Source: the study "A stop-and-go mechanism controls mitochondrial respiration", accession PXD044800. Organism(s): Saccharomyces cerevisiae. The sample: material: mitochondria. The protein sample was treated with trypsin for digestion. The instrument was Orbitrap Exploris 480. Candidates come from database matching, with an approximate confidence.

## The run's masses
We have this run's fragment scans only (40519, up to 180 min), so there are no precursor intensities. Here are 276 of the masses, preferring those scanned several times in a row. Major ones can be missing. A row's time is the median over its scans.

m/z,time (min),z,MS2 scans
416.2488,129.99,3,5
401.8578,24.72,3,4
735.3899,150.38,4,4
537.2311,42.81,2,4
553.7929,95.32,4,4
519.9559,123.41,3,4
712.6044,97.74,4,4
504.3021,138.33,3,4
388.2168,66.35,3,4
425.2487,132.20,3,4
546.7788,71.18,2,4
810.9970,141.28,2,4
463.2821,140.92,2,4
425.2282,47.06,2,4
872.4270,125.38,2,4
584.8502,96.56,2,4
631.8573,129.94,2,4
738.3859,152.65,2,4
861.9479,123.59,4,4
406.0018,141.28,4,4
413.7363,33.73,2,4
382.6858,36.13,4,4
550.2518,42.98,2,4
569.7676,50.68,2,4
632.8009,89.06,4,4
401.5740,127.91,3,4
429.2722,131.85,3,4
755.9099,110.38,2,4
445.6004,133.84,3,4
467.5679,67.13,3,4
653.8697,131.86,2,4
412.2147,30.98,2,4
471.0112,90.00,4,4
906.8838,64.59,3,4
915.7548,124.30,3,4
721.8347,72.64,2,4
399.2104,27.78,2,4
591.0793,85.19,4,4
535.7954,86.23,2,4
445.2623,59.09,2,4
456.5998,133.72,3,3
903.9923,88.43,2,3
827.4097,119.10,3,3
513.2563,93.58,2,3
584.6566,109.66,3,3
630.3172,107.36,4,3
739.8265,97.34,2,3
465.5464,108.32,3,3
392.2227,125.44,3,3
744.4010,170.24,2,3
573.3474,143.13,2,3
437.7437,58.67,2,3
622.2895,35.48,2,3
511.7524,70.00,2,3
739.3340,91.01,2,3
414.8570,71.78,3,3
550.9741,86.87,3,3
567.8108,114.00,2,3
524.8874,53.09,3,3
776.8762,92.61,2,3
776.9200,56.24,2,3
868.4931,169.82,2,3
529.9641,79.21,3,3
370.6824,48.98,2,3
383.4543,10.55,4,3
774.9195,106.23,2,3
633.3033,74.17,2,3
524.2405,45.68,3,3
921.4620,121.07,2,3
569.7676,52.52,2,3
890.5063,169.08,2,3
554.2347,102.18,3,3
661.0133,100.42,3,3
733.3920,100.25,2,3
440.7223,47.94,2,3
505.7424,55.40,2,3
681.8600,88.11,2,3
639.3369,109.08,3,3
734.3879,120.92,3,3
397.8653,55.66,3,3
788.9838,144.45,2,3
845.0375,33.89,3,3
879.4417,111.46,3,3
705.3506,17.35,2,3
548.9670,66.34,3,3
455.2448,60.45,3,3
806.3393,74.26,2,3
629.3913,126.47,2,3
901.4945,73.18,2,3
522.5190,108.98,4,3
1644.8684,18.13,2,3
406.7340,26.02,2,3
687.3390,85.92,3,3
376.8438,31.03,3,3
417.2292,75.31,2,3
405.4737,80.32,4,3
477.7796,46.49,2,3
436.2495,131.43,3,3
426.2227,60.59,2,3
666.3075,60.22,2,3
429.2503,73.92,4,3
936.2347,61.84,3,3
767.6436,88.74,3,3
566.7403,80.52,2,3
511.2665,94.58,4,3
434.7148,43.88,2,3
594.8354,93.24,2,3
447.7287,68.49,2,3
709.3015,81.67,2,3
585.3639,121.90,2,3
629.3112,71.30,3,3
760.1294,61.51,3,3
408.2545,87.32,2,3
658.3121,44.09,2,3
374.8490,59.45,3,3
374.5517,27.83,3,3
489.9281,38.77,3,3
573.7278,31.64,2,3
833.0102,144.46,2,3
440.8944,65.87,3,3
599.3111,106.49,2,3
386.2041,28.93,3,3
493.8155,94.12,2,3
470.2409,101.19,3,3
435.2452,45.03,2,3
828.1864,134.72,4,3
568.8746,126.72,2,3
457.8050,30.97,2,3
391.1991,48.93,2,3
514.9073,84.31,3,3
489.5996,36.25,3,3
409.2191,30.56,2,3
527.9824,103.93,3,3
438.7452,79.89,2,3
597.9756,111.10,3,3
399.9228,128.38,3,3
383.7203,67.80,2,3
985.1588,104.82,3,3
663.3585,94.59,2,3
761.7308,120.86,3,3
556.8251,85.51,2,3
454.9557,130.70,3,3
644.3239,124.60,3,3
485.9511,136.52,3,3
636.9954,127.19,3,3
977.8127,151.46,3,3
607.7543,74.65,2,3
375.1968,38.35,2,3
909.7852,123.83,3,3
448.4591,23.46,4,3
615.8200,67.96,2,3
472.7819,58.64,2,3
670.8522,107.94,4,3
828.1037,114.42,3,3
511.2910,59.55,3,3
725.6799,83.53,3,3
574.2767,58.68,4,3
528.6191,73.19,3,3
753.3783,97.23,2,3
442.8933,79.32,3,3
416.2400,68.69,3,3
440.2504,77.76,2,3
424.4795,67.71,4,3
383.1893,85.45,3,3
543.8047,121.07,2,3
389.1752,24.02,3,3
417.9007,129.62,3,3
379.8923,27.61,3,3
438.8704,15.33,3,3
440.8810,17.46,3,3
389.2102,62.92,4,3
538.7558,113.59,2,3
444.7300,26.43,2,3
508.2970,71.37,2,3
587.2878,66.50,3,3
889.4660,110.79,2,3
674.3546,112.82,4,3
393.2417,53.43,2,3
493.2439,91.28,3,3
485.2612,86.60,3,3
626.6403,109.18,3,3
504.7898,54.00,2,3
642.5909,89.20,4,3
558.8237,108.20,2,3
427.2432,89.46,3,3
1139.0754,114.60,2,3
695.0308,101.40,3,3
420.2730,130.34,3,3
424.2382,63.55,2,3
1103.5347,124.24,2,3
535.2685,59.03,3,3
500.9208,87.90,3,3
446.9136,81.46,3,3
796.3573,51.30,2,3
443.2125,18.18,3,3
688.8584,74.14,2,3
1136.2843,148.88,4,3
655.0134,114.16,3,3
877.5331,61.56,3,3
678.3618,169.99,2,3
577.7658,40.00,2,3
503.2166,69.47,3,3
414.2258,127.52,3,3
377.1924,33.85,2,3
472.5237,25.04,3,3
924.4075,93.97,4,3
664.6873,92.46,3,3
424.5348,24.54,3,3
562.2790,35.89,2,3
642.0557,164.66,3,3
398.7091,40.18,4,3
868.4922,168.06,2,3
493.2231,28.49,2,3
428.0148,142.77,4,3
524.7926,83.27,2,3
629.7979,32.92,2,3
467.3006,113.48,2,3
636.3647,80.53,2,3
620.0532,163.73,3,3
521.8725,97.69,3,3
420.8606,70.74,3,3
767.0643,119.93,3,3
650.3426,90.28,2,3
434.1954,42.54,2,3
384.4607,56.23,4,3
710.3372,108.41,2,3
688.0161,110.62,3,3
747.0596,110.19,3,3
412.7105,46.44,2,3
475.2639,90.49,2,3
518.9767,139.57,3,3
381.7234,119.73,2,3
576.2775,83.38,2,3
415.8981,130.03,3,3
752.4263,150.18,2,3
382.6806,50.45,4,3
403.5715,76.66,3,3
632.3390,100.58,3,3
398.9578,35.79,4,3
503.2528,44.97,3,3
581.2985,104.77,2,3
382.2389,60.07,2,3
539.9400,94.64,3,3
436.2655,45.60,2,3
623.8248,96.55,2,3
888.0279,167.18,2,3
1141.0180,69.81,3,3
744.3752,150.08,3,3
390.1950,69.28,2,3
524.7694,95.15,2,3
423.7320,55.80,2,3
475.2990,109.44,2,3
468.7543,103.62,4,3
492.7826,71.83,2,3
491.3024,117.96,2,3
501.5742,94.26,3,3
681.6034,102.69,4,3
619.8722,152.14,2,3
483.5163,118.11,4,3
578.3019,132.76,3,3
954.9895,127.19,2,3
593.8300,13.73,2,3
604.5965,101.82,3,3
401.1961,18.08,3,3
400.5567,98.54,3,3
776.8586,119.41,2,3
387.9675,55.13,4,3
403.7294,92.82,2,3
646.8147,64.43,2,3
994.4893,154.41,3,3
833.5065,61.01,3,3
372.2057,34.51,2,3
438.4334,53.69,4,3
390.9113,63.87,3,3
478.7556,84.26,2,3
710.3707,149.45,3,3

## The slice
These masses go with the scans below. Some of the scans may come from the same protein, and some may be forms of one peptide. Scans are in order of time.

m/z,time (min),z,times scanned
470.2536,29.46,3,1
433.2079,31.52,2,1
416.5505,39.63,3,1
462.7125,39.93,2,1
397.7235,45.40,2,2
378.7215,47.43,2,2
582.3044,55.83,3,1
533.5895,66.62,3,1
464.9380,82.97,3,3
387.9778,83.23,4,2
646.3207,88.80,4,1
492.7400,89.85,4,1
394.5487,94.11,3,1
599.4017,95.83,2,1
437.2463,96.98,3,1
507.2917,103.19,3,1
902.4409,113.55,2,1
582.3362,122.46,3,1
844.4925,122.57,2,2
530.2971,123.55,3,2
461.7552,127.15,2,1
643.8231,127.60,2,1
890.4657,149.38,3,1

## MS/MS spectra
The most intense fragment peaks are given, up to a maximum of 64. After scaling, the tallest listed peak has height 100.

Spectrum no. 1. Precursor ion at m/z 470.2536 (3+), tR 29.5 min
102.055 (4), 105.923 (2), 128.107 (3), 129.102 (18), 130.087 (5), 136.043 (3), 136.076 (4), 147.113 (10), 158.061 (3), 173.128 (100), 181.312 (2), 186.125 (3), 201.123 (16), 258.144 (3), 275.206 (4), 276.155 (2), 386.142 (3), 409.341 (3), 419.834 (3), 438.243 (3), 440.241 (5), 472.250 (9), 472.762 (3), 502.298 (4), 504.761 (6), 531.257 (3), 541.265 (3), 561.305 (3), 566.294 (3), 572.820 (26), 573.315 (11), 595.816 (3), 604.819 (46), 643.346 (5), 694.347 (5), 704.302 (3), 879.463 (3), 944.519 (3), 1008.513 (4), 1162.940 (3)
Potential peptides:
1. SISLEK(+57.02)QSGM(+15.99)KK, probability 0.90
Source protein: Succinate/fumarate mitochondrial transporter (SFC1, P33303)
Annotation:
- immonium E, 102.055
- y1-H2O, 129.102
- y1-NH3, 130.087
- y1, 147.113
- a2, 173.128
- b2, 201.123
- y2, 275.206
- y7++, 440.241
- y8-CH4SO++, 472.762
- y5-CH4SO, 502.298
- y8++, 504.761
- y9++, 561.305
- y5, 566.294
- y10-CH4SO++, 572.820
- y10-H2O++, 595.816
- y10++, 604.819
- y6, 694.347
- y7, 879.463
- y8-CH4SO, 944.519
- y8, 1008.513

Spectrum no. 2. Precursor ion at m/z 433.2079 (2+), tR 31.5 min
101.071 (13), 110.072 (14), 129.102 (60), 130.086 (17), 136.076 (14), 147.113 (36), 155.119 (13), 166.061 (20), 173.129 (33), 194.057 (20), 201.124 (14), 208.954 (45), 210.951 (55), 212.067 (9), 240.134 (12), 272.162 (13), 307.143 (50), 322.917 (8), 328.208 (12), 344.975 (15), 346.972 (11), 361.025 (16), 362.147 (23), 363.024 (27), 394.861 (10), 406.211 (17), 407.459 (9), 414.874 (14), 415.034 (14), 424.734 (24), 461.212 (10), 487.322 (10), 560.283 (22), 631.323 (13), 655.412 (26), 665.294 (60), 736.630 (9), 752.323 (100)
Potential peptides:
1. LSGSDVC(+57.02)K, probability 0.99
Source protein: Altered inheritance of mitochondria protein 36, mitochondrial (AIM36, Q03798)
Annotation:
- y1-H2O, 129.102
- y1-NH3, 130.086
- y1, 147.113
- a2, 173.129
- b2, 201.124
- b3-H2O, 240.134
- y2, 307.143
- y3, 406.211
- y6, 665.294
- y7, 752.323

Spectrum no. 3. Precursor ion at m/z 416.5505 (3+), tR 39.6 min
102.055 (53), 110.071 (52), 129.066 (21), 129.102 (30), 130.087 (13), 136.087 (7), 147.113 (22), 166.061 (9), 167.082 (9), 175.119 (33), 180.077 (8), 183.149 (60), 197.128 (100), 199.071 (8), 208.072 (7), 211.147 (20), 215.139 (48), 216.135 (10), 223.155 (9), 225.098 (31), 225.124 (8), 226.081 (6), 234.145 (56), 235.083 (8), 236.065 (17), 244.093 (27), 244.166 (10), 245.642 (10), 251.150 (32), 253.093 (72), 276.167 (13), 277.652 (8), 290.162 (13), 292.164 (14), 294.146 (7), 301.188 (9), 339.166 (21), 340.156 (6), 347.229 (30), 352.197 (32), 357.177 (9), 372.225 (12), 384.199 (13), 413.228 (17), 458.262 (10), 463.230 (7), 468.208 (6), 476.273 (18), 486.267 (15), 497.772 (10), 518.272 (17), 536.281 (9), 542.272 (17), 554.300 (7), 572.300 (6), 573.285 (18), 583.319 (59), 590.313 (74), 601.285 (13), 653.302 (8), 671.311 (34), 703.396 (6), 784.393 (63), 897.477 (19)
Potential peptides:
1. HLTPSEPNAGPK, probability 0.99
Source protein: Succinate/fumarate mitochondrial transporter (SFC1, P33303)
Annotation:
- immonium E, 102.055
- immonium H, 110.071
- y1-H2O, 129.102
- y1-NH3, 130.087
- y1, 147.113
- a2, 223.155
- y2, 244.166
- b2, 251.150
- y6++, 292.164
- y3, 301.188
- b3, 352.197
- y4, 372.225
- y5, 486.267
- b5-H2O, 518.272
- b5, 536.281
- y6, 583.319

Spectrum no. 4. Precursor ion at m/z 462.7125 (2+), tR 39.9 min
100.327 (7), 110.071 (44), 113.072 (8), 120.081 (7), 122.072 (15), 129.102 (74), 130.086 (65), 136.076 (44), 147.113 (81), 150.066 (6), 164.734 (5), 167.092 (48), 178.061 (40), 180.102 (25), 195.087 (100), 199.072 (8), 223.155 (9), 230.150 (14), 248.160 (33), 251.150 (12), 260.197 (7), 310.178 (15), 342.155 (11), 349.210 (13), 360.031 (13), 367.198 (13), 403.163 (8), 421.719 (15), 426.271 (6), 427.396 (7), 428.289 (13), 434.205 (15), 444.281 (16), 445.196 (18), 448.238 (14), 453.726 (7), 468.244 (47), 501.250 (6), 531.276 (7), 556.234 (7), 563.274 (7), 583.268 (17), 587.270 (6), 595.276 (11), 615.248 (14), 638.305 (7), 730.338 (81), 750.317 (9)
Potential peptides:
1. GHFDTGYK, probability 0.99
Source protein: Succinate--CoA ligase [ADP-forming] subunit beta, mitochondrial (LSC2, P53312)
Annotation:
- immonium H, 110.071
- immonium F, 120.081
- y1-H2O, 129.102
- y1-NH3, 130.086
- immonium Y, 136.076
- y1, 147.113
- a2, 167.092
- b2, 195.087
- y2, 310.178
- b3, 342.155
- y3, 367.198
- y7++, 434.205
- y4, 468.244
- y5, 583.268
- b6, 615.248
- y6, 730.338

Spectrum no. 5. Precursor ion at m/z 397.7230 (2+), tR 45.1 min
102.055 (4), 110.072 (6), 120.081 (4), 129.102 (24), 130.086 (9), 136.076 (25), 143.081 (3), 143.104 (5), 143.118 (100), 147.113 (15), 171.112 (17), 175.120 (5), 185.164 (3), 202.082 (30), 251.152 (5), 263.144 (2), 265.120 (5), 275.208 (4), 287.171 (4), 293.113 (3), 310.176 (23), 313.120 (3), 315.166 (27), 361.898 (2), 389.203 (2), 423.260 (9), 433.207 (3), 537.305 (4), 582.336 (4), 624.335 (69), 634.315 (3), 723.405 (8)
Potential peptides:
1. AVSNLYK, probability 0.98
Source protein: Succinate--CoA ligase [ADP-forming] subunit beta, mitochondrial (LSC2, P53312)
Annotation:
- y1-H2O, 129.102
- y1-NH3, 130.086
- immonium Y, 136.076
- a2, 143.118
- y1, 147.113
- b2, 171.112
- internal SN, 202.082
- y2, 310.176
- internal SNL, 315.166
- y3, 423.260
- y4, 537.305
- y5, 624.335
- y6, 723.405

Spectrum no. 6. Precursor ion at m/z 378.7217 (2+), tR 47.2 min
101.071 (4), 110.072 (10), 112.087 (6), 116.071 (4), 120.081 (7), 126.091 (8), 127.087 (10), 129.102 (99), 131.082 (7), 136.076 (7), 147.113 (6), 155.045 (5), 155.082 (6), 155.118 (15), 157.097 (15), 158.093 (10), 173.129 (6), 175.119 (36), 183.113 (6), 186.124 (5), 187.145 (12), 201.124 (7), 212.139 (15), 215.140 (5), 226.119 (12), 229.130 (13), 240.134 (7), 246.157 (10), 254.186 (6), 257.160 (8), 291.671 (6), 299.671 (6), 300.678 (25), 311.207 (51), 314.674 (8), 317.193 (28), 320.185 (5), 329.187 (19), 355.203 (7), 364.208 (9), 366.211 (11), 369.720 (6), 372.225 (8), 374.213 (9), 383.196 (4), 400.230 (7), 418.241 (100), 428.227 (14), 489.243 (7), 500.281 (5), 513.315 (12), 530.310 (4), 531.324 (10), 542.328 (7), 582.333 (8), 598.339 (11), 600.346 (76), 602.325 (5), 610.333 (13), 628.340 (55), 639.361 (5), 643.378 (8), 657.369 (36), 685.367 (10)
Potential peptides:
1. GVS(-18.01)LTAAR, probability 0.80
Source protein: Succinate/fumarate mitochondrial transporter (SFC1, P33303), if the peptide is right
Annotation:
- immonium R-NH3, 112.087
- a2, 129.102
- internal S(-18.01)L-CO, 155.118
- b2, 157.097
- y1-NH3, 158.093
- y1, 175.119
- internal S(-18.01)L, 183.113
- internal LT-CO, 187.145
- internal LT, 215.140
- b3, 226.119
- y2-NH3, 229.130
- y2, 246.157
- y5-H2O++, 257.160
- y6-H2O++, 291.671
- y6++, 300.678
- y3, 317.193
- p-H2O++, 369.720
- y4-H2O, 400.230
- y4, 418.241
- y5-H2O, 513.315
- y5, 531.324
- y6, 600.346

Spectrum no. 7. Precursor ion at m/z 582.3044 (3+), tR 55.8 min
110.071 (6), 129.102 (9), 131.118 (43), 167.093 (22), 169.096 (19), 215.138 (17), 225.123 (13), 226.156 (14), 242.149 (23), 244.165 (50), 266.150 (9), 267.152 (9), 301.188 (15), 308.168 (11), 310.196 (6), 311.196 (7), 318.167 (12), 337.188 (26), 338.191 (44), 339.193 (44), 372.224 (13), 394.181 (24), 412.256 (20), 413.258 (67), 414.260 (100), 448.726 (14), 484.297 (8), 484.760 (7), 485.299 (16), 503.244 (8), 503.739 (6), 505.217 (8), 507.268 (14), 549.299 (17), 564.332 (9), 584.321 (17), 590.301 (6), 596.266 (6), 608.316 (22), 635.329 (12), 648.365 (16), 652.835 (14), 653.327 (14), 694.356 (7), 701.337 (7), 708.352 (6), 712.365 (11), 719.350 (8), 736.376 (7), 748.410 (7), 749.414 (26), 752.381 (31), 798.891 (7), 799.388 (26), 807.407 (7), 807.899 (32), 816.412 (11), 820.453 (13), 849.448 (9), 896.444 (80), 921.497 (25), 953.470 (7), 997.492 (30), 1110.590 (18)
Compared with scan 3, the neutral mass is about 497.26 Da heavier. Recurring here: scan 3's y2, y3 and y4. Moved by the same mass: that scan's b2 to 748.410 (b6 here), b3 to 849.448 (b7 here).
Potential peptides:
1. LQAQH(+57.02)LTPSEPNAGPK, probability 0.90
Source protein: Succinate/fumarate mitochondrial transporter (SFC1, P33303)
Annotation:
- immonium H, 110.071
- y1-H2O, 129.102
- b2-NH3, 225.123
- y2-H2O, 226.156
- b2, 242.149
- y2, 244.165
- y3, 301.188
- b5++, 318.167
- y4, 372.224
- internal AQH(+57.02), 394.181
- y9++, 448.726
- internal AQH(+57.02)L, 507.268
- internal PSEPNA, 596.266
- b5, 635.329
- y12++, 652.835
- y7-H2O, 694.356
- y13-NH3++, 708.352
- y7, 712.365
- b6, 748.410
- y14++, 752.381
- y8, 799.388
- y15-H2O++, 807.407
- y15-NH3++, 807.899
- y15++, 816.412
- b7, 849.448
- y9, 896.444
- y10, 997.492
- y11, 1110.590

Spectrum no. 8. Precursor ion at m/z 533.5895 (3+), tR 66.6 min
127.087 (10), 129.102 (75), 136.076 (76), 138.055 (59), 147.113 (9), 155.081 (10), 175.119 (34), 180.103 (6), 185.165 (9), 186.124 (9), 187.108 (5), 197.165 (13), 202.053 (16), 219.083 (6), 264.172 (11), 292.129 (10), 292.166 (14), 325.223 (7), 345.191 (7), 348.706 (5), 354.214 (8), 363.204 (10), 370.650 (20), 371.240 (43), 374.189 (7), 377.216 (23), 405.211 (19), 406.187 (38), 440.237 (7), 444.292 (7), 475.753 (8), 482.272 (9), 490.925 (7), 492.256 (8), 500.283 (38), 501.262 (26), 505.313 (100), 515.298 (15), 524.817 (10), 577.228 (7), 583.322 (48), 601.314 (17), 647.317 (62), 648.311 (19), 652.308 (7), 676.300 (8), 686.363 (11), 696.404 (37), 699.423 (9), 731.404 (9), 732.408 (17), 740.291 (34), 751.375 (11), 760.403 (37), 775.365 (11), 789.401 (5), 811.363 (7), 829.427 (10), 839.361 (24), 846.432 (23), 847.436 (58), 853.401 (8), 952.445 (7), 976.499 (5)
Potential peptides:
1. YGKEM(+15.99)DVLM(+15.99)EPVR, probability 0.99
Source protein: Protein MSS51, mitochondrial (MSS51, P32335)
Annotation:
- immonium Y, 136.076
- y1, 175.119
- y3++, 186.124
- y3-NH3, 354.214
- b6++, 370.650
- y3, 371.240
- y4-H2O, 482.272
- y4, 500.283
- y5-CH4SO, 583.322
- y5, 647.317
- y6-CH4SO, 696.404
- b6, 740.291
- y6, 760.403
- b7-CH4SO, 775.365
- a7, 811.363
- b7, 839.361
- b8, 952.445

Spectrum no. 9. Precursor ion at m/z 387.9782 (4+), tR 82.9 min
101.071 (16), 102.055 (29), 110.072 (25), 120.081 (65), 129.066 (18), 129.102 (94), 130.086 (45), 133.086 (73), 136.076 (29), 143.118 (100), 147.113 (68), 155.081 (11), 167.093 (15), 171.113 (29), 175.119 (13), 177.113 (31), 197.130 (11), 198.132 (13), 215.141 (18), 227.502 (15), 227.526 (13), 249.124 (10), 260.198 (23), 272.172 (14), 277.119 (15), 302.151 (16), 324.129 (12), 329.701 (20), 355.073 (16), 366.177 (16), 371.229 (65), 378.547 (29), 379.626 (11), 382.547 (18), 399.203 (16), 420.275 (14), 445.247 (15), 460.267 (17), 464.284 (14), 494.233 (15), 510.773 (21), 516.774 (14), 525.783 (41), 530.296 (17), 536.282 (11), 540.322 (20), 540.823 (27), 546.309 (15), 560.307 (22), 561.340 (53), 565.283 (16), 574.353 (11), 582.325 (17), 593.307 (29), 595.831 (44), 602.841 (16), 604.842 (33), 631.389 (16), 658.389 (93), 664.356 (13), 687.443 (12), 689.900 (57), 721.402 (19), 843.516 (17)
Potential peptides:
1. VAGIEHVK(+57.02)PPGFIK, probability 0.65
2. VAGIEH(+57.02)VKPPGFIK, probability 0.10
Source protein: Succinate/fumarate mitochondrial transporter (SFC1, P33303), if the peptide is right
Annotation under the best match:
- internal AG-CO, 101.071
- immonium E, 102.055
- immonium H, 110.072
- immonium F, 120.081
- internal AG, 129.066
- y1-H2O, 129.102
- y1-NH3, 130.086
- a2, 143.118
- y1, 147.113
- internal PG, 155.081
- b2, 171.113
- y2, 260.198
- internal PGF, 302.151
- y6++, 329.701
- internal EHV, 366.177
- internal PPGF, 399.203
- y12+++, 460.267
- y4, 464.284
- y9++, 540.322
- y9++ 13C, 540.823
- y5, 561.340
- y10-H2O++, 595.831
- y10++, 604.842
- y6, 658.389
- y12++, 689.900
- y7, 843.516

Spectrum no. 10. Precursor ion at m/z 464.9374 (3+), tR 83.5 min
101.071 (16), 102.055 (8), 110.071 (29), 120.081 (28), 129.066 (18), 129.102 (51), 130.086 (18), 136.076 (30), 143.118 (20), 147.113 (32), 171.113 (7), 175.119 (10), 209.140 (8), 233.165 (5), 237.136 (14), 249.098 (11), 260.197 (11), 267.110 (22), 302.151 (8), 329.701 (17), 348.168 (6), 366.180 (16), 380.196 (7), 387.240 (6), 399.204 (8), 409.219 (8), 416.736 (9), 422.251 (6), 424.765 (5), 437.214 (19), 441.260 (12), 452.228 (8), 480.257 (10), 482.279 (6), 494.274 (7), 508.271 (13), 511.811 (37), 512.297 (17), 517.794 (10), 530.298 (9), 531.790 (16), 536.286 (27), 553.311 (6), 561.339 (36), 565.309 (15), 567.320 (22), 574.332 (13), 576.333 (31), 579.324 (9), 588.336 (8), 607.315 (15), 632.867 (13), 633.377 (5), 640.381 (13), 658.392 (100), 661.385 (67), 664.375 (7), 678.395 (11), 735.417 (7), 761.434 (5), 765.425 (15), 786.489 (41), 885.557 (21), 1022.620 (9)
Potential peptides:
1. AGIEHVKPPGFIK, probability 0.99
Source protein: Succinate/fumarate mitochondrial transporter (SFC1, P33303)
Annotation:
- a2, 101.071
- immonium E, 102.055
- immonium H, 110.071
- immonium F, 120.081
- b2, 129.066
- y1-H2O, 129.102
- y1-NH3, 130.086
- internal GI-CO, 143.118
- y1, 147.113
- internal GI, 171.113
- internal HV-CO, 209.140
- internal HV, 237.136
- internal EH-H2O, 249.098
- y2, 260.197
- internal EH, 267.110
- internal PGF, 302.151
- y6++, 329.701
- internal EHV-H2O, 348.168
- internal EHV, 366.180
- internal IEH, 380.196
- internal PPGF, 399.204
- b8++, 416.736
- y11+++, 422.251
- internal GIEH, 437.214
- y12+++, 441.260
- internal EHVK, 494.274
- y9++, 511.811
- y5, 561.339
- y10++, 576.333
- a6, 579.324
- b6, 607.315
- y6, 658.392
- y12++, 661.385
- b7, 735.417
- y7, 786.489
- y8, 885.557
- y9, 1022.620

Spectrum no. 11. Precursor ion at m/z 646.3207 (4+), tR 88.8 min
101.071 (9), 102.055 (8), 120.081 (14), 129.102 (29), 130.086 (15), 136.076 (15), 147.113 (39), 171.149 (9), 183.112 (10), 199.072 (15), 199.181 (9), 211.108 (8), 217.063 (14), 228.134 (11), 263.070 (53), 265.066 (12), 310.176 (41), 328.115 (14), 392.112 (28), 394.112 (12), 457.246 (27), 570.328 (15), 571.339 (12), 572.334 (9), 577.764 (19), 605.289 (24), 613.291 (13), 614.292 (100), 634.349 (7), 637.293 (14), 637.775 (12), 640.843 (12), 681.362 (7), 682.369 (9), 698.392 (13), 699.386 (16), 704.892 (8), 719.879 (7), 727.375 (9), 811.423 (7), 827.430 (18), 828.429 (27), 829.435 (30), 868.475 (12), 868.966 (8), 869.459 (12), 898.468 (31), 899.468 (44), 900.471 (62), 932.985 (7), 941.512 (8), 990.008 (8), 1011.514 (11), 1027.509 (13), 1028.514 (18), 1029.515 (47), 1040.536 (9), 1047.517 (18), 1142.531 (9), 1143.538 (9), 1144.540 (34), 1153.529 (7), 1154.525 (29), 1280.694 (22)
Potential peptides:
1. LNDC(+57.02)TNEAQQKPLETLIHENSK, probability 0.99
Source protein: Small ribosomal subunit protein mS43 (MRP1, P10662)
Annotation:
- immonium Q, 101.071
- immonium E, 102.055
- y1-H2O, 129.102
- y1-NH3, 130.086
- y1, 147.113
- b2-NH3, 211.108
- b2, 228.134
- y5, 614.292
- y11++, 640.843
- y12++, 704.892
- y6, 727.375
- y15++, 868.475
- y16++, 932.985
- y8, 941.512
- y17++, 990.008
- y18++, 1040.536
- y11, 1280.694
Probably mixed in: M(+15.99)DEAEQLFYK, 2+, precursor 645.29. Ions: b2 263.070, y2 310.176, b3 392.112, y3 457.246, y4 570.328, y6 827.430, y7 898.468, y8 1027.509, y9 1142.531

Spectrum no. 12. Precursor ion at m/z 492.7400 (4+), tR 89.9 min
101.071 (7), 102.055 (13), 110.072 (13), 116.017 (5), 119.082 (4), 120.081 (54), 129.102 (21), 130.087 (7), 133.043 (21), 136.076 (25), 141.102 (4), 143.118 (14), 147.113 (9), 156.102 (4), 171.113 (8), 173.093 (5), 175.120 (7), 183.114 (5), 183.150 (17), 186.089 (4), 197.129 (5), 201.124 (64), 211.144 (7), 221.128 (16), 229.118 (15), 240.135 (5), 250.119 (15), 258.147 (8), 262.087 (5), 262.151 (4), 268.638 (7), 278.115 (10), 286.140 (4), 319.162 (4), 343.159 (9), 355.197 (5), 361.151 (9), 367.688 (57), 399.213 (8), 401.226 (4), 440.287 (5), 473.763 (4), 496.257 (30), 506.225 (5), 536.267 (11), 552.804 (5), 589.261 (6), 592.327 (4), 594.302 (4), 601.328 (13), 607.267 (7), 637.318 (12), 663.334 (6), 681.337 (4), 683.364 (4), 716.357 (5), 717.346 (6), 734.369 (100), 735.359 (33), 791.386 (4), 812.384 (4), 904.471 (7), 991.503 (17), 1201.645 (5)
Potential peptides:
1. DINYTC(+57.02)PLSGIPTHHSR, probability 0.99
Source protein: Protein MSS51, mitochondrial (MSS51, P32335)
Annotation:
- immonium H, 110.072
- immonium C(cam), 133.043
- immonium Y, 136.076
- internal GI-CO, 143.118
- internal GI, 171.113
- y1, 175.120
- internal PL-CO, 183.150
- a2, 201.124
- internal PL, 211.144
- b2, 229.118
- internal LSG-H2O, 240.135
- internal NY-CO, 250.119
- internal LSG, 258.147
- internal TC(+57.02), 262.087
- y2, 262.151
- y4++, 268.638
- internal NY, 278.115
- y5++, 319.162
- b3, 343.159
- internal PLSG, 355.197
- y6++, 367.688
- y3, 399.213
- y11+++, 401.226
- y9++, 496.257
- b4, 506.225
- y4, 536.267
- y10++, 552.804
- b5-H2O, 589.261
- y11-H2O++, 592.327
- y11++, 601.328
- b5, 607.267
- y5, 637.318
- y12++, 681.337
- y6-H2O, 716.357
- y6-NH3, 717.346
- y6, 734.369
- y8, 904.471
- y9, 991.503
- y11, 1201.645

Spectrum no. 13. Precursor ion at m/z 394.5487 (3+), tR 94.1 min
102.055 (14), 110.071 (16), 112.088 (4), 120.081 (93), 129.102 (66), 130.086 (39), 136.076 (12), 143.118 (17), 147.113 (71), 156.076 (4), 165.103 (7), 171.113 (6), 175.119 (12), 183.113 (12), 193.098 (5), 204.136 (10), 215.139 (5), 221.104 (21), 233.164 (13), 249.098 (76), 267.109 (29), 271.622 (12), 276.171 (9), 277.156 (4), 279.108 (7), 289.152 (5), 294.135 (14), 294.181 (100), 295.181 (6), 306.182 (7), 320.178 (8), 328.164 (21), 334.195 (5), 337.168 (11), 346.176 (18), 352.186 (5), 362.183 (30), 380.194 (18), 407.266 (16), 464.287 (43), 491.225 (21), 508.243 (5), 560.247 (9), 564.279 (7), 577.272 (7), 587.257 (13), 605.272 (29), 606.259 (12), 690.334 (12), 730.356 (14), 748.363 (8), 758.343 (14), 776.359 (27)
Potential peptides: no peptide assigned

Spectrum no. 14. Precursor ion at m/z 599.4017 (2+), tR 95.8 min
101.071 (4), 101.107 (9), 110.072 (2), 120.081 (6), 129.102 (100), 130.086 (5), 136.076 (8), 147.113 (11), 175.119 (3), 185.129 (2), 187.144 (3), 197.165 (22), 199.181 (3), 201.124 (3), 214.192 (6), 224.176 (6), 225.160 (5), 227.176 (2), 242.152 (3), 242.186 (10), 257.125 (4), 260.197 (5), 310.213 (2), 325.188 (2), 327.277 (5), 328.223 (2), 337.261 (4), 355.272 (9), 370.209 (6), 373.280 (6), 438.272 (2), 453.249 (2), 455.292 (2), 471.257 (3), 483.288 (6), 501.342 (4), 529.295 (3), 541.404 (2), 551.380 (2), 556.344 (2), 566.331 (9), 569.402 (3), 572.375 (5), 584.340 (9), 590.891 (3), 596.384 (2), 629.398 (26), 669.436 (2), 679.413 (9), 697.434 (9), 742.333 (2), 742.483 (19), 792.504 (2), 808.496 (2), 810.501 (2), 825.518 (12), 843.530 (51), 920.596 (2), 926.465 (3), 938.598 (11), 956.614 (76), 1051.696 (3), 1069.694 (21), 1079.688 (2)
Potential peptides:
1. KIITIGAQLLK, probability 0.99
Source protein: Succinate/fumarate mitochondrial transporter (SFC1, P33303)
Annotation:
- immonium Q, 101.071
- a1, 101.107
- y1-H2O, 129.102
- y1-NH3, 130.086
- y1, 147.113
- internal II-CO, 199.181
- a2, 214.192
- b2-H2O, 224.176
- b2-NH3, 225.160
- internal II, 227.176
- internal QL, 242.152
- b2, 242.186
- internal GAQ, 257.125
- y2, 260.197
- internal IIT-H2O, 310.213
- a3, 327.277
- internal IIT, 328.223
- b3-H2O, 337.261
- b3, 355.272
- internal IGAQ, 370.209
- y3, 373.280
- y4, 501.342
- a5, 541.404
- b5, 569.402
- y5, 572.375
- p-NH3++, 590.891
- y6, 629.398
- y7, 742.483
- b8-NH3, 808.496
- b8, 825.518
- y8, 843.530
- b9-H2O, 920.596
- b9, 938.598
- y9, 956.614
- b10, 1051.696
- y10, 1069.694

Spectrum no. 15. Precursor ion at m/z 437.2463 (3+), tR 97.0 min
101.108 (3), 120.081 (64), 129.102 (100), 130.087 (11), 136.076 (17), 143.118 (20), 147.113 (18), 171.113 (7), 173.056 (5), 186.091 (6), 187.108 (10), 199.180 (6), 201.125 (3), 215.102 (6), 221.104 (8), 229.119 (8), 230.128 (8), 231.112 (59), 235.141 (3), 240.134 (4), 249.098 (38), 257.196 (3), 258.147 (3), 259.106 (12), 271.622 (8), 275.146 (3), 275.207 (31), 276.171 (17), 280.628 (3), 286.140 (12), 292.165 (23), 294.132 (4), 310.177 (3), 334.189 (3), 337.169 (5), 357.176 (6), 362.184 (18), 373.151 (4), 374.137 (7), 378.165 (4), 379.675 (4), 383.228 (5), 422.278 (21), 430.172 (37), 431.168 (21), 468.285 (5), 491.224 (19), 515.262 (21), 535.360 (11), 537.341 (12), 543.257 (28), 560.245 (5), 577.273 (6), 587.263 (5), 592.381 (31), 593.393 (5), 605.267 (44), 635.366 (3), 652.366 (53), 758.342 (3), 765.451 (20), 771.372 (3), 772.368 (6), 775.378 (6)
Potential peptides:
1. (-18.01)-EHLENLGIFKK, probability 0.60
Source protein: Succinate/fumarate mitochondrial transporter (SFC1, P33303), if the peptide is right
Annotation:
- immonium K, 101.108
- immonium F, 120.081
- y1-H2O, 129.102
- y1-NH3, 130.087
- y1, 147.113
- a2, 221.104
- b2, 249.098
- y2-H2O, 257.196
- y2, 275.207
- b5-H2O++, 294.132
- a3, 334.189
- internal LEN, 357.176
- b3, 362.184
- b7-NH3++, 379.675
- y3, 422.278
- b4, 491.224
- y4, 535.360
- a5, 577.273
- y5, 592.381
- b5, 605.267
- b7-NH3, 758.342
- b7, 775.378

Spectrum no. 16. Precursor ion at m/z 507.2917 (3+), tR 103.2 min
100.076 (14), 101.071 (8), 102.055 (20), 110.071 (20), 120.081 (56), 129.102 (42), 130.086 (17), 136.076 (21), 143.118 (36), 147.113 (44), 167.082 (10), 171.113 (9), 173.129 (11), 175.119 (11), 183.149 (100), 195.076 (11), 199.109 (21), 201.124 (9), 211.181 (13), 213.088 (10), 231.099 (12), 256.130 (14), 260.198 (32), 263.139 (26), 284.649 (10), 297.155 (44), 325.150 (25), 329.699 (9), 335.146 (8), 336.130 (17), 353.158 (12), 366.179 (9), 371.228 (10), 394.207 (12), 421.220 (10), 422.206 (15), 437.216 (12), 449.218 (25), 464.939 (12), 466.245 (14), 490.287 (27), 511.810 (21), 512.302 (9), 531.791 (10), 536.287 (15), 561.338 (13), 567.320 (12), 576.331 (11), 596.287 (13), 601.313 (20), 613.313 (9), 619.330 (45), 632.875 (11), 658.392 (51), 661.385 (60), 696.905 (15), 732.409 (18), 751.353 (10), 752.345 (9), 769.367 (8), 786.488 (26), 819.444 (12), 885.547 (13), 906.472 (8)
Relative to scan 10, this peptide measures about 127.06 Da heavier. Shared peaks include that scan's y5, y6, y6++, y7, y8, y9++, y10++ and y12++. Moved by the same mass: that scan's b2 to 256.130 (b3 here).
Potential peptides:
1. (+27.99)-VAGIEHVKPPGFIK, probability 0.85
Source protein: Succinate/fumarate mitochondrial transporter (SFC1, P33303)
Annotation:
- a1, 100.076
- immonium E, 102.055
- immonium H, 110.071
- immonium F, 120.081
- y1-H2O, 129.102
- y1-NH3, 130.086
- y1, 147.113
- a2, 171.113
- b2, 199.109
- b3, 256.130
- y2, 260.198
- y6++, 329.699
- internal EHV, 366.179
- internal GIEH, 437.216
- y13+++, 464.939
- y9++, 511.810
- y5, 561.338
- y10-H2O++, 567.320
- y10++, 576.331
- y11++, 632.875
- y6, 658.392
- y12++, 661.385
- y13++, 696.905
- y7, 786.488
- y8, 885.547

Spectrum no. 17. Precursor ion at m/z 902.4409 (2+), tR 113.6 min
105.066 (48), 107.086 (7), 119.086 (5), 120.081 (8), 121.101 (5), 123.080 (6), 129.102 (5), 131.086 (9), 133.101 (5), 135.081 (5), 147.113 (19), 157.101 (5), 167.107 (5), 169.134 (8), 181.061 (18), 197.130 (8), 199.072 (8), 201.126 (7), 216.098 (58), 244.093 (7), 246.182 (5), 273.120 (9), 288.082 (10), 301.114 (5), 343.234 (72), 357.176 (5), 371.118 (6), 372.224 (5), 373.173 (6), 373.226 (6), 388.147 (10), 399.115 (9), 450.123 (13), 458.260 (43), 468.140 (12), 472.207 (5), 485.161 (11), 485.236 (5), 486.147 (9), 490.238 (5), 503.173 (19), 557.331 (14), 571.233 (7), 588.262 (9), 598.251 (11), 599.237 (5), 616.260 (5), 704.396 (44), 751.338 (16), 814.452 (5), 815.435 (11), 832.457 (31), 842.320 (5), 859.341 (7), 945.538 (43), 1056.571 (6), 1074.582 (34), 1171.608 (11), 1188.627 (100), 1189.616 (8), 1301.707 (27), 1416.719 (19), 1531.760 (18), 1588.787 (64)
Potential peptides:
1. SQGDDINELQFVDPVK, probability 0.99
Source protein: Altered inheritance of mitochondria protein 36, mitochondrial (AIM36, Q03798)
Annotation:
- immonium F, 120.081
- y1-H2O, 129.102
- y1, 147.113
- internal PV-CO, 169.134
- internal PV, 197.130
- b2-NH3, 199.072
- b2, 216.098
- internal NE, 244.093
- y2, 246.182
- b3, 273.120
- internal GDD, 288.082
- internal QGD, 301.114
- y3, 343.234
- internal INE, 357.176
- b4-NH3, 371.118
- b4, 388.147
- y4, 458.260
- internal DINE, 472.207
- b5-H2O, 485.161
- internal NELQ, 485.236
- b5-NH3, 486.147
- b5, 503.173
- y5, 557.331
- a6, 588.262
- b6-H2O, 598.251
- b6-NH3, 599.237
- b6, 616.260
- y6, 704.396
- y7-H2O, 814.452
- y7-NH3, 815.435
- y7, 832.457
- b8-NH3, 842.320
- b8, 859.341
- y8, 945.538
- y9-H2O, 1056.571
- y9, 1074.582
- y10-NH3, 1171.608
- y10, 1188.627
- y11, 1301.707
- y13, 1531.760
- y14, 1588.787

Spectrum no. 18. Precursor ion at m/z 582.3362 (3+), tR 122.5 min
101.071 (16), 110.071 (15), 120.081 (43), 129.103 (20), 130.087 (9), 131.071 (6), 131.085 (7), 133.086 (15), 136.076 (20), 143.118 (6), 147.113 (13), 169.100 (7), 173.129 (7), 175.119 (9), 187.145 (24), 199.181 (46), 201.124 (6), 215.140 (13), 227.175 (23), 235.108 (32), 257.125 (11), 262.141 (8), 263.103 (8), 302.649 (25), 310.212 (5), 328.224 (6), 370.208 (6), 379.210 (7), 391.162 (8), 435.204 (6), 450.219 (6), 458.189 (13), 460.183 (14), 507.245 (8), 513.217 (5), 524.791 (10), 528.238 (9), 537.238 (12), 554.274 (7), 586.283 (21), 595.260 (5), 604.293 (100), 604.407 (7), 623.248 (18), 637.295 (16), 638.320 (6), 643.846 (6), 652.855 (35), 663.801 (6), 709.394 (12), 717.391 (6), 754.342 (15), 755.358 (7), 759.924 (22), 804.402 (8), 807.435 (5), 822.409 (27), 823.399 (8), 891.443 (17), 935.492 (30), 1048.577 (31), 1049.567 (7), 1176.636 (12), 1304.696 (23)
Potential peptides:
1. IITIGAQLLK(+57.02)EEGFR, probability 0.90
Source protein: Succinate/fumarate mitochondrial transporter (SFC1, P33303)
Annotation:
- immonium Q, 101.071
- immonium F, 120.081
- y1, 175.119
- a2, 199.181
- b2, 227.175
- internal GAQ, 257.125
- b3-H2O, 310.212
- b3, 328.224
- internal IGAQ, 370.208
- y3, 379.210
- y8++, 524.791
- y5, 637.295
- y11-H2O++, 643.846
- y11++, 652.855
- y12++, 709.394
- y13++, 759.924
- y6-H2O, 804.402
- y6, 822.409
- y7, 935.492
- y8, 1048.577
- y9, 1176.636
- y11, 1304.696

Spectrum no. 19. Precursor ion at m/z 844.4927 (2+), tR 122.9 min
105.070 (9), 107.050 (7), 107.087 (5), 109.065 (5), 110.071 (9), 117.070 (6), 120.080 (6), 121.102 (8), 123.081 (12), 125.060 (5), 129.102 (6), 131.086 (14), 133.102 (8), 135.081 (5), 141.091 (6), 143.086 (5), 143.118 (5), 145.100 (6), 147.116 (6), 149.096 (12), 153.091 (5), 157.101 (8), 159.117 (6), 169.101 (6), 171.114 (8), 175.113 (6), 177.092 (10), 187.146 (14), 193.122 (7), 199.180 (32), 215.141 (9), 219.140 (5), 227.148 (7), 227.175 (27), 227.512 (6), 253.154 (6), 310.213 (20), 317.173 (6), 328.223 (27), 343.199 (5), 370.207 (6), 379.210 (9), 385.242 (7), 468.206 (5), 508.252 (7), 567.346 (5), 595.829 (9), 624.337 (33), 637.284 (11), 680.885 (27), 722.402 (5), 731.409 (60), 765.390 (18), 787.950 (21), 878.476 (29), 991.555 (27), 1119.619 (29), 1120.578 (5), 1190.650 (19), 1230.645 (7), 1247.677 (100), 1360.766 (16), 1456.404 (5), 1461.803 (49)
Relative to scan 18, the neutral mass is about 57.02 Da lighter. Recurring here: scan 18's b2, b3 and y3. Shifted by that mass: that scan's y6 to 765.390, y7 to 878.476, y8 to 991.555, y9 to 1119.619, y11 to 1247.677.
Potential peptides:
1. IITIGAQLLKEEGFR, probability 0.99
Source protein: Succinate/fumarate mitochondrial transporter (SFC1, P33303)
Annotation:
- immonium F, 120.080
- internal IG-CO, 143.118
- internal IG, 171.114
- internal IT-CO, 187.146
- a2, 199.180
- internal IT, 215.141
- b2, 227.175
- b3-H2O, 310.213
- b3, 328.223
- internal TIGA, 343.199
- internal IGAQ, 370.207
- y3, 379.210
- internal ITIG, 385.242
- y4, 508.252
- y10++, 595.829
- y11++, 624.337
- y12++, 680.885
- y13-H2O++, 722.402
- y13++, 731.409
- y6, 765.390
- y14++, 787.950
- y7, 878.476
- y8, 991.555
- y9, 1119.619
- y10, 1190.650
- y11-NH3, 1230.645
- y11, 1247.677
- y12, 1360.766
- y13, 1461.803

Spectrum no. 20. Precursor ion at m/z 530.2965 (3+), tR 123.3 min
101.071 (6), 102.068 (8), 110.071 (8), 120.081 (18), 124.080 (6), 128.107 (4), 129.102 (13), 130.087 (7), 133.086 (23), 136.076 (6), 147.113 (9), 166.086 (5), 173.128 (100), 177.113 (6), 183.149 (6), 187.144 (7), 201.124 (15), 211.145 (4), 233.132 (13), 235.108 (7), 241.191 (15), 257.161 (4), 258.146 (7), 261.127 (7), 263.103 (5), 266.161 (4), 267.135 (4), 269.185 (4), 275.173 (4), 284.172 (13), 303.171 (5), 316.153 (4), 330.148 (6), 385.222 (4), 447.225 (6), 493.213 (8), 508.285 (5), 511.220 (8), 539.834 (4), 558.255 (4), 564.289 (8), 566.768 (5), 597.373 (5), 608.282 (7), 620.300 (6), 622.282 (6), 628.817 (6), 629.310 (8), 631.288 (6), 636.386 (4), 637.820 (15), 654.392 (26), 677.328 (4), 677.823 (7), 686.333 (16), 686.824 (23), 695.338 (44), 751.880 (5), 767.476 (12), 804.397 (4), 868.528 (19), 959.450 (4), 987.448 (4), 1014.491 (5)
Potential peptides:
1. M(+15.99)LSYPITIGSLLHK, probability 0.99
Source protein: Protein MSS51, mitochondrial (MSS51, P32335)
Annotation:
- immonium H, 110.071
- y1-H2O, 129.102
- y1-NH3, 130.087
- immonium Y, 136.076
- y1, 147.113
- a2, 233.132
- internal IGS, 258.146
- b2, 261.127
- y2-H2O, 266.161
- y2, 284.172
- b3-H2O, 330.148
- b4-CH4SO, 447.225
- b4-H2O, 493.213
- b4, 511.220
- y10++, 539.834
- y5, 597.373
- b5, 608.282
- y6-H2O, 636.386
- y6, 654.392
- y7, 767.476
- b7-H2O, 804.397
- y8, 868.528

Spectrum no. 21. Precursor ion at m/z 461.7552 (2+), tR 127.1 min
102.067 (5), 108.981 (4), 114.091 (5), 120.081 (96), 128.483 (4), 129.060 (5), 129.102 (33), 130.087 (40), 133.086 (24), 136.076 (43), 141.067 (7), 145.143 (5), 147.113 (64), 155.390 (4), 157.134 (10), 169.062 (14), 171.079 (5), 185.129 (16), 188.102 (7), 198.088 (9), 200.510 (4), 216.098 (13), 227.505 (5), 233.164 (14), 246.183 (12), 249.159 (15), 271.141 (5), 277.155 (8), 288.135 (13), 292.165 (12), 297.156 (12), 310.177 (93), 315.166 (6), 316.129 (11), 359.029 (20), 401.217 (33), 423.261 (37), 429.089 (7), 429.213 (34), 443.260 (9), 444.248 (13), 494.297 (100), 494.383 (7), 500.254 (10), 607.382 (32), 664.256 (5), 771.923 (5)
Potential peptides:
1. (-18.01)-EGFLALYK, probability 0.75
Source protein: Succinate/fumarate mitochondrial transporter (SFC1, P33303), if the peptide is right
Annotation:
- immonium F, 120.081
- y1-H2O, 129.102
- y1-NH3, 130.087
- immonium Y, 136.076
- a2, 141.067
- y1, 147.113
- internal LA-CO, 157.134
- b2, 169.062
- internal LA, 185.129
- internal LY-CO, 249.159
- internal LY, 277.155
- a3, 288.135
- y2-H2O, 292.165
- y2, 310.177
- b3, 316.129
- a4, 401.217
- y3, 423.261
- b4, 429.213
- y4, 494.297
- b5, 500.254
- y5, 607.382

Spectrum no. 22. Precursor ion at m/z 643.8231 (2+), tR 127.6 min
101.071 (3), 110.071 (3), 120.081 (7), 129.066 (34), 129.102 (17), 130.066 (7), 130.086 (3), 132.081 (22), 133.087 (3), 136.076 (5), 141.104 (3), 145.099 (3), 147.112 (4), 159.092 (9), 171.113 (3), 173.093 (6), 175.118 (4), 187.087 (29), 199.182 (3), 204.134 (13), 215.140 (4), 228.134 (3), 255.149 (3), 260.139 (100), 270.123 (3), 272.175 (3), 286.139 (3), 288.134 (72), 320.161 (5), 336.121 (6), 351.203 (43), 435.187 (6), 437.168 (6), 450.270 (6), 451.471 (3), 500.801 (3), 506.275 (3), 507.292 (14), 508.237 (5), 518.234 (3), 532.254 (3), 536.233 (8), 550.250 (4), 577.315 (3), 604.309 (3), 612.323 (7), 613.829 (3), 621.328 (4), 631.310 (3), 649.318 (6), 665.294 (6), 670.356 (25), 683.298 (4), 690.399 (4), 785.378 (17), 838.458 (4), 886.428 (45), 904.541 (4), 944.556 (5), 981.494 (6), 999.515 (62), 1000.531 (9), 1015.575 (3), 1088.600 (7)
Potential peptides:
1. TWLTDYGVFGK, probability 0.99
Source protein: Small ribosomal subunit protein mS43 (MRP1, P10662)
Annotation:
- immonium F, 120.081
- y1-H2O, 129.102
- y1-NH3, 130.086
- immonium Y, 136.076
- y1, 147.112
- immonium W, 159.092
- y2, 204.134
- internal LT, 215.140
- a2, 260.139
- b2-H2O, 270.123
- b2, 288.134
- internal YGV, 320.161
- internal DYG, 336.121
- y3, 351.203
- internal DYGV, 435.187
- internal TDYG, 437.168
- y4, 450.270
- y5, 507.292
- y6, 670.356
- y7, 785.378
- y8, 886.428
- y9-H2O, 981.494
- y9, 999.515

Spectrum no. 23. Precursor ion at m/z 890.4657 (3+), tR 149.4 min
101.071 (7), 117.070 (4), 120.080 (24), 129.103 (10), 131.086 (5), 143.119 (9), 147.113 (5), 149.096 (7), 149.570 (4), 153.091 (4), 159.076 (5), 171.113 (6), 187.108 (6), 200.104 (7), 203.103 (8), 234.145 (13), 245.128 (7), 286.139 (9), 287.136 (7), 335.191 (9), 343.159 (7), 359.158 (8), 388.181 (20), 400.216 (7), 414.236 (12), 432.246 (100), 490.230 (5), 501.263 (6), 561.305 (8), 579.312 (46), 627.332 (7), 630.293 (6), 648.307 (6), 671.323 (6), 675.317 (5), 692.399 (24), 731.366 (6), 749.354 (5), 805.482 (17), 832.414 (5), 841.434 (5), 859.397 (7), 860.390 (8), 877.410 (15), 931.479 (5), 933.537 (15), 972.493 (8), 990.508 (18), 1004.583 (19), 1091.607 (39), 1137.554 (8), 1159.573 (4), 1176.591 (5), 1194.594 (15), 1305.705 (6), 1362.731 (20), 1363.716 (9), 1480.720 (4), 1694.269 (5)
Potential peptides:
1. TTNAIM(+15.99)TGALFGIGDVSAQLLFPTSK, probability 0.99
Source protein: Protein SYM1 (SYM1, Q06563)
Annotation:
- immonium Q, 101.071
- immonium F, 120.080
- y1-H2O, 129.103
- internal GI-CO, 143.119
- y1, 147.113
- internal TG, 159.076
- internal GI, 171.113
- internal VS, 187.108
- internal AQ, 200.104
- b2, 203.103
- y2, 234.145
- internal FP, 245.128
- internal IGD, 286.139
- internal TNA, 287.136
- y3, 335.191
- internal GIGD, 343.159
- internal GDVS, 359.158
- b4, 388.181
- y4-H2O, 414.236
- y4, 432.246
- b5, 501.263
- y5-H2O, 561.305
- y5, 579.312
- b6-H2O, 630.293
- b6, 648.307
- y6, 692.399
- b7, 749.354
- y7, 805.482
- b9-H2O, 859.397
- b9-NH3, 860.390
- b9, 877.410
- y8, 933.537
- b10-H2O, 972.493
- b10, 990.508
- y9, 1004.583
- y10, 1091.607
- b11, 1137.554
- b12-H2O, 1176.591
- b12, 1194.594
- y12, 1305.705
- y13, 1362.731

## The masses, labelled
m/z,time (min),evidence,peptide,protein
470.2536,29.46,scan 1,SISLEK(+57.02)QSGM(+15.99)KK,SFC1
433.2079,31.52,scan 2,LSGSDVC(+57.02)K,AIM36
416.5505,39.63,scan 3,HLTPSEPNAGPK,SFC1
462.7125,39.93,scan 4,GHFDTGYK,LSC2
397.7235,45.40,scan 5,AVSNLYK,LSC2
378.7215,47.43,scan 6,GVS(-18.01)LTAAR (uncertain),"SFC1, if the peptide is right"
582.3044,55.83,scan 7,LQAQH(+57.02)LTPSEPNAGPK,SFC1
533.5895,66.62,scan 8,YGKEM(+15.99)DVLM(+15.99)EPVR,MSS51
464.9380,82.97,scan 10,AGIEHVKPPGFIK,SFC1
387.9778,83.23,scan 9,VAGIEHVK(+57.02)PPGFIK (uncertain),"SFC1, if the peptide is right"
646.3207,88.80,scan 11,LNDC(+57.02)TNEAQQKPLETLIHENSK,MRP1
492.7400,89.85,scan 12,DINYTC(+57.02)PLSGIPTHHSR,MSS51
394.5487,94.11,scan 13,unassigned,-
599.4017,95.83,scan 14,KIITIGAQLLK,SFC1
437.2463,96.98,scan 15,(-18.01)-EHLENLGIFKK (uncertain),"SFC1, if the peptide is right"
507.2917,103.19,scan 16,(+27.99)-VAGIEHVKPPGFIK,SFC1
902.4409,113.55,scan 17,SQGDDINELQFVDPVK,AIM36
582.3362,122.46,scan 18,IITIGAQLLK(+57.02)EEGFR,SFC1
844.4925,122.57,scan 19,IITIGAQLLKEEGFR,SFC1
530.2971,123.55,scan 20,M(+15.99)LSYPITIGSLLHK,MSS51
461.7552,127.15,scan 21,(-18.01)-EGFLALYK (uncertain),"SFC1, if the peptide is right"
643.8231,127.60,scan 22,TWLTDYGVFGK,MRP1
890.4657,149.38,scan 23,TTNAIM(+15.99)TGALFGIGDVSAQLLFPTSK,SYM1

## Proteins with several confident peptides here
- Scans 1, 3, 7, 10, 14, 16, 18 and 19: 7 peptides of Succinate/fumarate mitochondrial transporter (SFC1, P33303). These scans cover residues 44-57, 139-154 and 247-273 of its 322 residues. Scans 6, 9, 15 and 21 may belong here too.
- Scans 2 and 17: 2 peptides of Altered inheritance of mitochondria protein 36, mitochondrial (AIM36, Q03798). These scans cover residues 135-150 and 237-244 of its 255 residues.
- Scans 4 and 5: 2 peptides of Succinate--CoA ligase [ADP-forming] subunit beta, mitochondrial (LSC2, P53312). These scans cover residues 87-94 and 217-223 of its 427 residues.
- Scans 8, 12 and 20: 3 peptides of Protein MSS51, mitochondrial (MSS51, P32335). These scans cover residues 91-107, 185-198 and 385-397 of its 436 residues.
- Scans 11 and 22: 2 peptides of Small ribosomal subunit protein mS43 (MRP1, P10662). These scans cover residues 52-73 and 279-289 of its 321 residues.